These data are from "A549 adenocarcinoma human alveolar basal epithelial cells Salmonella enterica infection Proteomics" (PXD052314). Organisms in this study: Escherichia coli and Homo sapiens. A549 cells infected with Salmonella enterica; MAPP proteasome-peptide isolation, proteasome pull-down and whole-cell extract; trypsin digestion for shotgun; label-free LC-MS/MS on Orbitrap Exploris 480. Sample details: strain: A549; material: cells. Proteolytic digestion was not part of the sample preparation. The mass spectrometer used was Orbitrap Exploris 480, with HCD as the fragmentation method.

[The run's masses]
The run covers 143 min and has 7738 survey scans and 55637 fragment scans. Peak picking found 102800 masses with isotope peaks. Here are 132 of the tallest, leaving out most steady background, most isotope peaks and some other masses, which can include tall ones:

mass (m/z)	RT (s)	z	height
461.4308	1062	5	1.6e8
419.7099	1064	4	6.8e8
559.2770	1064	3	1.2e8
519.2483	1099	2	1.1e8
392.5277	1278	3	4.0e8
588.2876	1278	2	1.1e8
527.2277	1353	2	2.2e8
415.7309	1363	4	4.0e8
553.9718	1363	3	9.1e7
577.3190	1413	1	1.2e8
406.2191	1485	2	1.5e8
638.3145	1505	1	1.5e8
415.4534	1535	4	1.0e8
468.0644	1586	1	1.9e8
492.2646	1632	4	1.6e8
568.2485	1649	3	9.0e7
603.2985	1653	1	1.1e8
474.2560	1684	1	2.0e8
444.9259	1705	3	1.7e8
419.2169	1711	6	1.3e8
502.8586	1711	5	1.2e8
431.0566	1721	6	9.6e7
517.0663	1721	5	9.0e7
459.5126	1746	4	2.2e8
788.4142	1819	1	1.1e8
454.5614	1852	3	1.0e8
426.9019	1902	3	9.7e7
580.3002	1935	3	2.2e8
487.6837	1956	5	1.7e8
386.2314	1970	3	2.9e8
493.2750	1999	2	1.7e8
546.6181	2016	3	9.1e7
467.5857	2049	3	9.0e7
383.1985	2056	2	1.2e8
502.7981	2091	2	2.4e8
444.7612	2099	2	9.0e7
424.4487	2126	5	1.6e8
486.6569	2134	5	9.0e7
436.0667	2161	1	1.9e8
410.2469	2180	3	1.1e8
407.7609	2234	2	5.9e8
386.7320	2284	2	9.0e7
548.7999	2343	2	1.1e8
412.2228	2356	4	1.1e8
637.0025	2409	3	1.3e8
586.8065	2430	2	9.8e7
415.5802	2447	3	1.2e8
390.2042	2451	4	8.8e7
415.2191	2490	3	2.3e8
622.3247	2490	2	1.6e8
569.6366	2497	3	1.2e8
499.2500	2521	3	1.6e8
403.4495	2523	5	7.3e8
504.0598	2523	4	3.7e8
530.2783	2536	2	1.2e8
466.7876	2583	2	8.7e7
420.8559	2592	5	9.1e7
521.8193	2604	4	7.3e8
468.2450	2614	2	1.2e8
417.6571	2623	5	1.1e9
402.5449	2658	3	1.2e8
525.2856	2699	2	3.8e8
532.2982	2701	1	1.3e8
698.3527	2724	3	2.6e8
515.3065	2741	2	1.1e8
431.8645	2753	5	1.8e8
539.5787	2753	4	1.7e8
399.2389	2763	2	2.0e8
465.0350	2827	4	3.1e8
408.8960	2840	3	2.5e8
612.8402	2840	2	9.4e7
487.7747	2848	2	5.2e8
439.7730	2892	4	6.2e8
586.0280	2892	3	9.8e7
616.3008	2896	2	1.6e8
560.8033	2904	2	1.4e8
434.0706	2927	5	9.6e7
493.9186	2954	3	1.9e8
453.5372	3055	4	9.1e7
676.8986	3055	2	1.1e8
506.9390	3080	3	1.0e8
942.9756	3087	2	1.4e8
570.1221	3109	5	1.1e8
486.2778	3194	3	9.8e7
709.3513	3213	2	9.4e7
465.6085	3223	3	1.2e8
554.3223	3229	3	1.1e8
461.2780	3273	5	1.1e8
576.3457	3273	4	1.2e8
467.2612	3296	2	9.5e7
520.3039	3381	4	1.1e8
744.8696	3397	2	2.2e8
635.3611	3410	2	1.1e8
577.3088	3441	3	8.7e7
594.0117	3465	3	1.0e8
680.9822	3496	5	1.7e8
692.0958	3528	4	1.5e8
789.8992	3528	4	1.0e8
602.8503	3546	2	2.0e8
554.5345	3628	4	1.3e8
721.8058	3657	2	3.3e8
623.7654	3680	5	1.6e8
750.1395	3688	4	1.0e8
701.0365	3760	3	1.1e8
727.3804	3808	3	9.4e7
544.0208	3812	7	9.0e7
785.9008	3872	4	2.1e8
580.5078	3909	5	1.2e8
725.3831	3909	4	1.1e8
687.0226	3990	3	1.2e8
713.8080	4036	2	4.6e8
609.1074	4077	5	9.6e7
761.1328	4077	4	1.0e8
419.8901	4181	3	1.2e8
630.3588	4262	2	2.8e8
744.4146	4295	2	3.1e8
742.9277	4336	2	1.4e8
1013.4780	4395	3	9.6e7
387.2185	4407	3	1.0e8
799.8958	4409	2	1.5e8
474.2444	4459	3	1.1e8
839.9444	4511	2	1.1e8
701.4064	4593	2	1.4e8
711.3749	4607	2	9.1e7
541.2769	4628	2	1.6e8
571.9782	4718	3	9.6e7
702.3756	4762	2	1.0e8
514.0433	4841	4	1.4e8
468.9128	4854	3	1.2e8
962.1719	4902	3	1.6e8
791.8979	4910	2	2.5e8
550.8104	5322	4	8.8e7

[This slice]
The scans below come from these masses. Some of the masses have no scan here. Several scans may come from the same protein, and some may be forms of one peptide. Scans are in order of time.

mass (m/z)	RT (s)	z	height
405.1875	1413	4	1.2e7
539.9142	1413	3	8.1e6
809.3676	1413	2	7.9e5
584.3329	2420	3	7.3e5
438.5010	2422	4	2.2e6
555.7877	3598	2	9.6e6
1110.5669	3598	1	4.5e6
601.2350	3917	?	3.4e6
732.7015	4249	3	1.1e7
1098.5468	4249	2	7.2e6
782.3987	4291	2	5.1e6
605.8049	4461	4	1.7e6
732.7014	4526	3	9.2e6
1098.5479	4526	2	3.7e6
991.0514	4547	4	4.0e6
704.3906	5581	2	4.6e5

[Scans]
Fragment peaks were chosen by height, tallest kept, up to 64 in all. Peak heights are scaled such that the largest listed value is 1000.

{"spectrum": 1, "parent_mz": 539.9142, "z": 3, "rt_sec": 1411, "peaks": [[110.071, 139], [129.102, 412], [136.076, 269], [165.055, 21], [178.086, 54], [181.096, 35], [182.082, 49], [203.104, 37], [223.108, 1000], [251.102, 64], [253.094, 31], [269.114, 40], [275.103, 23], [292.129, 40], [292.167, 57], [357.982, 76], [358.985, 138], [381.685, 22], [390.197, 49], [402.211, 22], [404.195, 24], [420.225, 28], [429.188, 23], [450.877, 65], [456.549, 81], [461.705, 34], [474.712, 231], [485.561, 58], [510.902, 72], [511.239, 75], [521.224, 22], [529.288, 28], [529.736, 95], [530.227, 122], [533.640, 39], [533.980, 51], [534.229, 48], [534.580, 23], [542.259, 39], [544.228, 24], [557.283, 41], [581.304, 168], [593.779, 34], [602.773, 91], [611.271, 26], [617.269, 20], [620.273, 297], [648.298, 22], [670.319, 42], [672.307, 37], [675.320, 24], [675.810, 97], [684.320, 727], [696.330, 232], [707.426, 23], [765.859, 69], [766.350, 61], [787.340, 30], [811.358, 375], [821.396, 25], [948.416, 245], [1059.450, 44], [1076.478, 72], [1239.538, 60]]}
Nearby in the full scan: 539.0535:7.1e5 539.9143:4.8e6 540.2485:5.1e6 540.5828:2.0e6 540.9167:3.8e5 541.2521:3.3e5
Peaks accounted for:
ion	m/z
a2	223.108
y11^2	684.320
y7	811.358
y10^2	620.273
Y immonium	136.076
y8	948.416
y6	696.330
y8^2	474.712
y5	581.304
H immonium	110.071
y9-NH3^2	530.227
y11-NH3^2	675.810
y9-H2O^2	529.736
y11^3	456.549
y12^3+i	511.239
y12^3	510.902
y9	1076.478
y12^2	765.859
b2	251.102
y10	1239.538
int YK	292.167
y1	182.082
y9-NH3	1059.450
b5	670.319
int KYQH	557.283
int YQ	292.129
y2	269.114
b4	542.259
b3-H2O^2	181.096
b7^2	461.705
int HD	253.094
int KYQ	420.225
y10-H2O^2	611.271
b11^2	675.320
b6^2	404.195
int YQH	429.188
b10-NH3^2	617.269
Leading candidate: SYKYQHDDGRVSY (99%)
Protein: Glia maturation factor beta (GMFB, P60983)

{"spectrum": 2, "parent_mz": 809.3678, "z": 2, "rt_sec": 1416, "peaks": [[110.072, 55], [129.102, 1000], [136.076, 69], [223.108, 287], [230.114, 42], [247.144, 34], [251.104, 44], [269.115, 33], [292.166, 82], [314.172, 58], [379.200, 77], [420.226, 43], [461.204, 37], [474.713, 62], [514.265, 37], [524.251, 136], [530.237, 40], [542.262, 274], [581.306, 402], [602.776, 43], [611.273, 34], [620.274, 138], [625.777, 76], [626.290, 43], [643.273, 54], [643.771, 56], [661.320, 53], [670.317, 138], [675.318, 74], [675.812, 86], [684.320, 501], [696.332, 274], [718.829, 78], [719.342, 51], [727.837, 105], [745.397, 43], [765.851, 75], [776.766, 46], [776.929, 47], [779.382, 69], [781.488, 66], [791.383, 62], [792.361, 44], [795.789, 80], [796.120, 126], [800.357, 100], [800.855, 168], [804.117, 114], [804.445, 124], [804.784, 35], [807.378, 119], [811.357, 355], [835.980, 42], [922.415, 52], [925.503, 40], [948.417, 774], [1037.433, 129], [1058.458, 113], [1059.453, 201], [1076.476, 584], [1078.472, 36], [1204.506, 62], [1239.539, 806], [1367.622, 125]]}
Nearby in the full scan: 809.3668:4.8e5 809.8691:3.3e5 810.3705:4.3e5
The same neutral mass as scan 1, at another charge and at about the same time. The peaks in common include scan 1's y7, y8, y8^2, y9, y10, y10^2, y11^2 and y12^2.
Peaks accounted for:
ion	m/z
y10	1239.539
y8	948.417
y9	1076.476
y11^2	684.320
y5	581.306
y7	811.357
a2	223.108
y6	696.332
b4	542.262
y9-NH3	1059.453
parent-NH3^2	800.855
y10^2	620.274
b5	670.317
b4-H2O	524.251
b8	1037.433
y11	1367.622
b6	807.378
y9-H2O	1058.458
parent-H2O^2	800.357
y11-NH3^2	675.812
int YK	292.166
b12^2	718.829
b3	379.200
b10^2	625.777
y12^2	765.851
b11^2	675.318
Y immonium	136.076
a6	779.382
y8^2	474.713
H immonium	110.072
b7	922.415
b2	251.104
int KYQ	420.226
a4	514.265
y10-H2O^2	611.273
y2	269.115
Leading candidate: SYKYQHDDGRVSY (99%)
Protein: Glia maturation factor beta (GMFB, P60983)

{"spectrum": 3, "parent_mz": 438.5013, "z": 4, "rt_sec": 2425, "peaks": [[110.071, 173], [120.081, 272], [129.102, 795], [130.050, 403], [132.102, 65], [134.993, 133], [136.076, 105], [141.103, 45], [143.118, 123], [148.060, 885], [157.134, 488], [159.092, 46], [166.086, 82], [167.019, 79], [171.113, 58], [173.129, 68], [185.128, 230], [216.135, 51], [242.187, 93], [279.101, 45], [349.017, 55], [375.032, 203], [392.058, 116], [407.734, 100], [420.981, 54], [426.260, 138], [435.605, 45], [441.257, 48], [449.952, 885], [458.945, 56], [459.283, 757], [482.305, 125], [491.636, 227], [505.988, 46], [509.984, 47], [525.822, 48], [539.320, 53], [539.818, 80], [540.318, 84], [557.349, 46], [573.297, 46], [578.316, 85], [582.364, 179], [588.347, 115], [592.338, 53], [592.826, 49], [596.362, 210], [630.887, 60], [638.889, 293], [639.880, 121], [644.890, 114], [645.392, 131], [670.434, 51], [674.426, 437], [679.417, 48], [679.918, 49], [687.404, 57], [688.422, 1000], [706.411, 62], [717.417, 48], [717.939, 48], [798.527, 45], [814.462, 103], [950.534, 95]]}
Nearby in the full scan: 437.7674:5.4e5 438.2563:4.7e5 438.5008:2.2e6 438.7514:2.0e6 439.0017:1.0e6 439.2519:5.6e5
Peaks accounted for:
ion	m/z
b13^2	688.422
y1	148.060
b13^3	459.283
a2	157.134
y1-H2O	130.050
b12^2	638.889
b2	185.128
b14^3	491.636
H immonium	110.071
b12^3	426.260
int LK	242.187
b5-NH3	540.318
b6	670.434
b13-H2O^2+i	679.918
b13-H2O^2	679.417
b5	557.349
y2	279.101
b7	798.527
Leading candidate: ALLKMLKHGRAGVPME (95%)
Protein: 26S proteasome non-ATPase regulatory subunit 14 (PSMD14, O00487)

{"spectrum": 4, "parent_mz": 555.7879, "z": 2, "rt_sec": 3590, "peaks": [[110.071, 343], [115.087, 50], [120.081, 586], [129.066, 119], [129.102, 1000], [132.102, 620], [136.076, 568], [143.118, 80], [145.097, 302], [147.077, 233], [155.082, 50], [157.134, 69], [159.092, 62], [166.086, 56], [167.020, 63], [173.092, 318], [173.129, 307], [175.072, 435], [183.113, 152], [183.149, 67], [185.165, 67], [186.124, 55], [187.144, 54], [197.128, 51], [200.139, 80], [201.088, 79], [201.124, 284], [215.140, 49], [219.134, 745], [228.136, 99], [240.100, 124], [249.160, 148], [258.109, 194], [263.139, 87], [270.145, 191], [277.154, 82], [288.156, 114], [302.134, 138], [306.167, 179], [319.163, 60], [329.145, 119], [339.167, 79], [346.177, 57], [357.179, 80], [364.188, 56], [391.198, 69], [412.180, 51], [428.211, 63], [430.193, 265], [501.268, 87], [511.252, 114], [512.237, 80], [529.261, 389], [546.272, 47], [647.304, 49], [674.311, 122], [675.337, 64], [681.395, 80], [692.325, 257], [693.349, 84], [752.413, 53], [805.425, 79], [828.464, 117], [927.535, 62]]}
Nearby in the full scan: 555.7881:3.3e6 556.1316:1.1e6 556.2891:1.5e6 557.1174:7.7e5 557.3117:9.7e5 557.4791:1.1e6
Peaks accounted for:
ion	m/z
y2	219.134
y1	132.102
Y immonium	136.076
int SS	175.072
b5	529.261
b2	173.092
a2	145.097
y2-H2O	201.124
b4	430.193
b6	692.325
int SS-CO	147.077
int EQ	258.109
y3	306.167
int YI-CO	249.160
b3	302.134
int EQ-H2O	240.100
b6-H2O	674.311
int AEQ	329.145
y3-H2O	288.156
b5-H2O	511.252
int QV	228.136
int VY	263.139
a5	501.268
int YI	277.154
b5-NH3	512.237
int QV-CO	200.139
int EQV	357.179
int AE	201.088
int EQV-H2O	339.167
int QVY	391.198
int YIS-H2O	346.177
int YIS	364.188
b4-H2O	412.180
b2-H2O	155.082
Leading candidate: TAEQVYISSL (99%)
Protein: 26S proteasome non-ATPase regulatory subunit 14 (PSMD14, O00487)

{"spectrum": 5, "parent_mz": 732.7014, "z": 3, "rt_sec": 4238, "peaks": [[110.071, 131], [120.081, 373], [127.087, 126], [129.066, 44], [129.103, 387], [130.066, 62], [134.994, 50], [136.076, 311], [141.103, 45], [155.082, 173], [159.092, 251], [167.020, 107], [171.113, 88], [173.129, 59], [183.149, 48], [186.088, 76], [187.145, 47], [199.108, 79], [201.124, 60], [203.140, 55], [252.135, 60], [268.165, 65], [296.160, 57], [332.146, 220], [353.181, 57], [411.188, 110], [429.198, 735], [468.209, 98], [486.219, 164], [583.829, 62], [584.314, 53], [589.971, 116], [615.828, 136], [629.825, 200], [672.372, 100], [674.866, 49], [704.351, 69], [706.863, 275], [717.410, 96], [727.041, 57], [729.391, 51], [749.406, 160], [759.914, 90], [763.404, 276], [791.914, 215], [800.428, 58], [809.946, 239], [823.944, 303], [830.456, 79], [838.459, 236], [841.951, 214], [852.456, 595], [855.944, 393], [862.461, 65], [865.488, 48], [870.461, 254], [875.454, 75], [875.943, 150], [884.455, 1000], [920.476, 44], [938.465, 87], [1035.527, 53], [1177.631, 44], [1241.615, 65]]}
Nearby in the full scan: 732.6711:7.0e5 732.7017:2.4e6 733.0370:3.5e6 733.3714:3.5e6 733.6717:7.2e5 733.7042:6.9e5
Peaks accounted for:
ion	m/z
b17^2	884.455
y4	429.198
b16^2	855.944
b14^2	763.404
b13^2	706.863
y3	332.146
b15^2	791.914
b11^2	629.825
int PG	155.082
y5	486.219
b17-NH3^2	875.943
int PG-CO	127.087
y4-H2O	411.188
y5-H2O	468.209
int LG	171.113
y10	938.465
int PT	199.108
int GQ	186.088
b17-H2O^2	875.454
b11-NH3	1241.615
int PGL	268.165
int GPP	252.135
int PPT	296.160
int GPPT	353.181
Leading candidate: [Acetyl]-M[Oxidation]DRLLRLGGGMPGLGQGPPTD (45%) / [Acetyl]-MDRLLRLGGGM[Oxidation]PGLGQGPPTD (40%)
Protein: 26S proteasome non-ATPase regulatory subunit 14 (PSMD14, O00487)

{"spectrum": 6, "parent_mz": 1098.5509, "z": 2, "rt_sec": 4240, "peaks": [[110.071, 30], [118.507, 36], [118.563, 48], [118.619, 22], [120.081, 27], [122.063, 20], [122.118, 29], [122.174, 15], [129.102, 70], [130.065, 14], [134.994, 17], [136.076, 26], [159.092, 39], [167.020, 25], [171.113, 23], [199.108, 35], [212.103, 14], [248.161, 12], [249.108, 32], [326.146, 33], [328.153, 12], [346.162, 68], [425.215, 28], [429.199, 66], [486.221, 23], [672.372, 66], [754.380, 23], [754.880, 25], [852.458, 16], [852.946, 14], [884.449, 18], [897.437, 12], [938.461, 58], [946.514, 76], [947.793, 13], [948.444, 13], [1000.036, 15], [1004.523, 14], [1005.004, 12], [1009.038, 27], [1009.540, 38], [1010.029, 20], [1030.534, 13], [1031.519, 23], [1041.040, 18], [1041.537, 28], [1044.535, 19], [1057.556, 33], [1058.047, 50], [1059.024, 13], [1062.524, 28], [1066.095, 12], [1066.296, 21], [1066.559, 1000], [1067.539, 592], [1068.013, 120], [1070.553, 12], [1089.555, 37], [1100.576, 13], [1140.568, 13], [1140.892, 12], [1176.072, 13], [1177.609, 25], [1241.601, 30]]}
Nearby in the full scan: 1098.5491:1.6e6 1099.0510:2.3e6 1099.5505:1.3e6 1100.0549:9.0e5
Peaks accounted for:
ion	m/z
parent-CH4SO^2	1066.559
y19^2	946.514
y4	429.199
y10	938.461
parent-H2O^2	1089.555
y5	486.221
b17^2	884.449
Leading candidate: [Acetyl]-M[Oxidation]DRLLRLGGGMPGLGQGPPTD (55%)
Protein: 26S proteasome non-ATPase regulatory subunit 14 (PSMD14, O00487), if the peptide is right

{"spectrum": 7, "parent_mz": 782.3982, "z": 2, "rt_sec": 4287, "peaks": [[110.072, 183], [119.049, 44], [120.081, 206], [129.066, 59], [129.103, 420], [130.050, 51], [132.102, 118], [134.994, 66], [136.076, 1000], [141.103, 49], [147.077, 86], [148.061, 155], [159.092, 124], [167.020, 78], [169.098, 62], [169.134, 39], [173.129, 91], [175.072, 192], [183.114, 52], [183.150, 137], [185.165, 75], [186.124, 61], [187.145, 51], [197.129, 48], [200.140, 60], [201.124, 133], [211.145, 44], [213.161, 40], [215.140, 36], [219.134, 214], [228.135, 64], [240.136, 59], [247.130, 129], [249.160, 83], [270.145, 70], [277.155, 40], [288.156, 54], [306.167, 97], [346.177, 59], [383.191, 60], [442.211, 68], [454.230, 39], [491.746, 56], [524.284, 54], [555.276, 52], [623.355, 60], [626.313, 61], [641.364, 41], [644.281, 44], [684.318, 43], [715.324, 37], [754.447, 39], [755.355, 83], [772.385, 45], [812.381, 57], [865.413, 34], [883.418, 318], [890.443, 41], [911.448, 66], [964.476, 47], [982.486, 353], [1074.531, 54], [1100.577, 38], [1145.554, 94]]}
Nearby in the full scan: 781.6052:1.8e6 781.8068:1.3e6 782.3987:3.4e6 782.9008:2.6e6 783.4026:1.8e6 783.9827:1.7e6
Relative to scan 4, this peptide measures about 453.22 Da heavier. Shared peaks include that scan's y1, y2 and y3. Moved by the same mass: scan 4's b2 to 626.313 (b7 here), b3 to 755.355 (b8 here), b4 to 883.418 (b9 here), b5 to 982.486 (b10 here), b6 to 1145.554 (b11 here).
Peaks accounted for:
ion	m/z
Y immonium	136.076
b10	982.486
b9	883.418
y2	219.134
int SS	175.072
y2-H2O	201.124
y1	132.102
y3	306.167
b11	1145.554
int SS-CO	147.077
b8	755.355
int YI-CO	249.160
int QV	228.135
b2	169.098
b7	626.313
int QV-CO	200.140
int PAVD	383.191
b3	240.136
y3-H2O	288.156
b6	555.276
a2	141.103
b10-H2O	964.476
int YI	277.155
b5	454.230
b9-H2O	865.413
Leading candidate: APAVDTAEQVYISSL (99%)
Protein: 26S proteasome non-ATPase regulatory subunit 14 (PSMD14, O00487)

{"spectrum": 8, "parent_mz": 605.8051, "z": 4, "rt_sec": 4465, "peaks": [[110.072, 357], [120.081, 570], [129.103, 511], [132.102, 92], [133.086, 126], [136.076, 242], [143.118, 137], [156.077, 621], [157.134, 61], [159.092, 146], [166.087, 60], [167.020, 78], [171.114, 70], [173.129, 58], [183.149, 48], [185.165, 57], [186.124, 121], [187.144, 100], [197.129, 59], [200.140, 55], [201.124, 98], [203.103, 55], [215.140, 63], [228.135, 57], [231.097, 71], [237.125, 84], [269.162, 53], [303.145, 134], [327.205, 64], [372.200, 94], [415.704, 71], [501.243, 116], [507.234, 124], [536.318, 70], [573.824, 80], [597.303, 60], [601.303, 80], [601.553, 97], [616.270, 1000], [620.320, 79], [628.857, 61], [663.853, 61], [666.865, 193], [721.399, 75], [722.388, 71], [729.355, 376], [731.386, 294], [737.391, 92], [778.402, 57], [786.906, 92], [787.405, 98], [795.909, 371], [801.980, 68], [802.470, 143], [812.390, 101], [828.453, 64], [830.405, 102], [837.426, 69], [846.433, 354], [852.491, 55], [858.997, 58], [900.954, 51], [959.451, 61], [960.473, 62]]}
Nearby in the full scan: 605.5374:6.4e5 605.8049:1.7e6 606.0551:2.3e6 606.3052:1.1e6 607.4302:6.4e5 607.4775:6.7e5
Peaks accounted for:
ion	m/z
b5	616.270
y1	156.077
F immonium	120.081
b6	729.355
y12^2	795.909
H immonium	110.072
y13^2	846.433
y11^2	731.386
y10^2	666.865
W immonium	159.092
int LG-CO	143.118
y2	303.145
y4	507.234
b4	501.243
b7	830.405
b7-H2O	812.390
int LT-CO	187.144
y12-H2O^2+i	787.405
parent-NH3^4	601.553
b3	372.200
y12-H2O^2	786.906
y9^2	573.824
parent-H2O^4	601.303
y5	620.320
b7^2	415.704
int TE	231.097
y11-H2O^2	722.388
int LG	171.114
y13-H2O^2	837.426
int LT	215.140
b8	959.451
int LT-H2O	197.129
int TE-CO	203.103
b14^2	900.954
Leading candidate: RNTEDLTEEWLREKLGFFH (99%)
Protein: Glia maturation factor beta (GMFB, P60983)

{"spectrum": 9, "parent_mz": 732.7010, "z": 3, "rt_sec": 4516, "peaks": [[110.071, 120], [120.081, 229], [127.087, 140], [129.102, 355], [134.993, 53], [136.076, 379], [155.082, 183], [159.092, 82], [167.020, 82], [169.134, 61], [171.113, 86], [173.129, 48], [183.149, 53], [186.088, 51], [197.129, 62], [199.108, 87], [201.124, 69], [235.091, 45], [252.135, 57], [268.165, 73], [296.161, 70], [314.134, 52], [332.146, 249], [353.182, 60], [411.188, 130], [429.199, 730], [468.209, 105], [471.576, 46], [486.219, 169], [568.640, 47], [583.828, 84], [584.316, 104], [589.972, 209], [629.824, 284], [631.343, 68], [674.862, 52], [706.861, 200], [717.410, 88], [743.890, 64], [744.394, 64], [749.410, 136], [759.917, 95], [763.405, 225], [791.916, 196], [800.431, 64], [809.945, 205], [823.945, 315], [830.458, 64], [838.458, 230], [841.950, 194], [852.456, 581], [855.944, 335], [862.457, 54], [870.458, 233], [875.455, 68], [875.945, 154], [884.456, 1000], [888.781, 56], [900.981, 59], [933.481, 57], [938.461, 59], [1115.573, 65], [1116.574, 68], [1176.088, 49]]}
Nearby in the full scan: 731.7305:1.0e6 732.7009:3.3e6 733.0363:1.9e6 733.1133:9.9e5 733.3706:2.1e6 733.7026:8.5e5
Peaks accounted for:
ion	m/z
b17^2	884.456
y4	429.199
b16^2	855.944
b11^2	629.824
y3	332.146
b14^2	763.405
b13^2	706.861
b15^2	791.916
int PG	155.082
y5	486.219
b17-NH3^2	875.945
int PG-CO	127.087
y4-H2O	411.188
y5-H2O	468.209
int PT	199.108
int LG	171.113
int PGL	268.165
int PPT	296.161
y19^3	631.343
b17-H2O^2	875.455
int GPPT	353.182
y10	938.461
int GPP	252.135
y3-H2O	314.134
int GQ	186.088
y2	235.091
Leading candidate: [Acetyl]-M[Oxidation]DRLLRLGGGMPGLGQGPPTD (50%) / [Acetyl]-MDRLLRLGGGM[Oxidation]PGLGQGPPTD (40%)
Protein: 26S proteasome non-ATPase regulatory subunit 14 (PSMD14, O00487)

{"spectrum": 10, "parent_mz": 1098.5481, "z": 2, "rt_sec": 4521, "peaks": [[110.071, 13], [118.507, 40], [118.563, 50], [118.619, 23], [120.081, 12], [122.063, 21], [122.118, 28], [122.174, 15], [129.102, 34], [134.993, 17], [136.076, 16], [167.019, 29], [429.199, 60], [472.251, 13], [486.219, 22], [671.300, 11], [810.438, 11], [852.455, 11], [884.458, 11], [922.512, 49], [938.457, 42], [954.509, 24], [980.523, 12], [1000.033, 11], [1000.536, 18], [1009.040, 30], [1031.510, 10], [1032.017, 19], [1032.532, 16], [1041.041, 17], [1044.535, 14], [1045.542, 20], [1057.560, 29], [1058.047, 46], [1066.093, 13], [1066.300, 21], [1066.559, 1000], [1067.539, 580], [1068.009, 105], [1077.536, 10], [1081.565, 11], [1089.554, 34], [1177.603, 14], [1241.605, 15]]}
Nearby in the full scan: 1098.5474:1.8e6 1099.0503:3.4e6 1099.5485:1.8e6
Peaks accounted for:
ion	m/z
y4	429.199
y19-CH4SO^2	922.512
y10	938.457
y19^2	954.509
y5	486.219
b11-NH3	1241.605
y7	671.300
b17^2	884.458
Leading candidate: [Acetyl]-MDRLLRLGGGM[Oxidation]PGLGQGPPTD (85%) / [Acetyl]-M[Oxidation]DRLLRLGGGMPGLGQGPPTD (5%)
Protein: 26S proteasome non-ATPase regulatory subunit 14 (PSMD14, O00487)

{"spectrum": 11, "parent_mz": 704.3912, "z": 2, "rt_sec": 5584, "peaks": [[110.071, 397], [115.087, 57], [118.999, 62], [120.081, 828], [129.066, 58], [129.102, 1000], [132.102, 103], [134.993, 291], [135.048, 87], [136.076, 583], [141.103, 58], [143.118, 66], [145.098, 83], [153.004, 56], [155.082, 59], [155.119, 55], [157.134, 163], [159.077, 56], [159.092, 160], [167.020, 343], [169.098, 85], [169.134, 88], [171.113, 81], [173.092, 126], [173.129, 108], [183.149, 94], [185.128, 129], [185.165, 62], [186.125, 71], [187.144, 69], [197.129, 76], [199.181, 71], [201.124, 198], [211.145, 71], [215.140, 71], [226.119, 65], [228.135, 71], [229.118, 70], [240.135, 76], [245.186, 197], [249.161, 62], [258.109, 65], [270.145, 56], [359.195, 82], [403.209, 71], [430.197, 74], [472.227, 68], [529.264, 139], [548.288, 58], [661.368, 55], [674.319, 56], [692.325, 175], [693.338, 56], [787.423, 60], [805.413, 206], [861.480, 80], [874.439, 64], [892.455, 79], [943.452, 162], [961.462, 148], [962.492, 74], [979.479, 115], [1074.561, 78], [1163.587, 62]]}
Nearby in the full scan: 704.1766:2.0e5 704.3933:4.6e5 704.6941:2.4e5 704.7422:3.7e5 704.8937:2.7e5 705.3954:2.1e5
Against scan 4, the neutral mass is about 297.21 Da heavier. Recurring here: that scan's b2, b4, b5, b6 and y1.
Peaks accounted for:
ion	m/z
Y immonium	136.076
b7	805.413
y2	245.186
b6	692.325
b9-H2O	961.462
b5	529.264
b2	173.092
b9	979.479
y1	132.102
a2	145.098
int SSLA	359.195
b8	892.455
b10-H2O	1074.561
b4	430.197
b8-H2O	874.439
b11	1163.587
b2-H2O	155.082
b6-H2O	674.319
Leading candidate: TAEQVYISSLALL (99%)
Protein: 26S proteasome non-ATPase regulatory subunit 14 (PSMD14, O00487)

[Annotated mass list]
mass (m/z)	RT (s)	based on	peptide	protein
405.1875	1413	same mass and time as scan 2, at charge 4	SYKYQHDDGRVSY	GMFB
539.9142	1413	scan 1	SYKYQHDDGRVSY	GMFB
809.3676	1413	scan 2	SYKYQHDDGRVSY	GMFB
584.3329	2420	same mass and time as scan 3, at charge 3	ALLKMLKHGRAGVPME	PSMD14
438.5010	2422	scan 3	ALLKMLKHGRAGVPME	PSMD14
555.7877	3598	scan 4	TAEQVYISSL	PSMD14
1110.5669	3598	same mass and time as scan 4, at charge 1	TAEQVYISSL	PSMD14
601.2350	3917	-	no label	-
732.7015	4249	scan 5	[Acetyl]-M[Oxidation]DRLLRLGGGMPGLGQGPPTD (site uncertain)	PSMD14
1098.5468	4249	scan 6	[Acetyl]-M[Oxidation]DRLLRLGGGMPGLGQGPPTD (uncertain)	PSMD14, if the peptide is right
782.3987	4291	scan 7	APAVDTAEQVYISSL	PSMD14
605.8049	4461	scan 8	RNTEDLTEEWLREKLGFFH	GMFB
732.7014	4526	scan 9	[Acetyl]-M[Oxidation]DRLLRLGGGMPGLGQGPPTD (site uncertain)	PSMD14
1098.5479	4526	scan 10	[Acetyl]-MDRLLRLGGGM[Oxidation]PGLGQGPPTD (site uncertain)	PSMD14
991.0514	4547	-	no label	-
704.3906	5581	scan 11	TAEQVYISSLALL	PSMD14

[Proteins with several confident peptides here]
- Scans 1, 2 and 8: 2 peptides of Glia maturation factor beta (GMFB, P60983). These scans cover residues 72-84 and 124-142 of its 142 residues.
- Scans 3, 4, 5, 7, 9, 10 and 11: 5 peptides of 26S proteasome non-ATPase regulatory subunit 14 (PSMD14, O00487). These scans cover residues 1-52 of its 310 residues. Scan 6 may belong here too.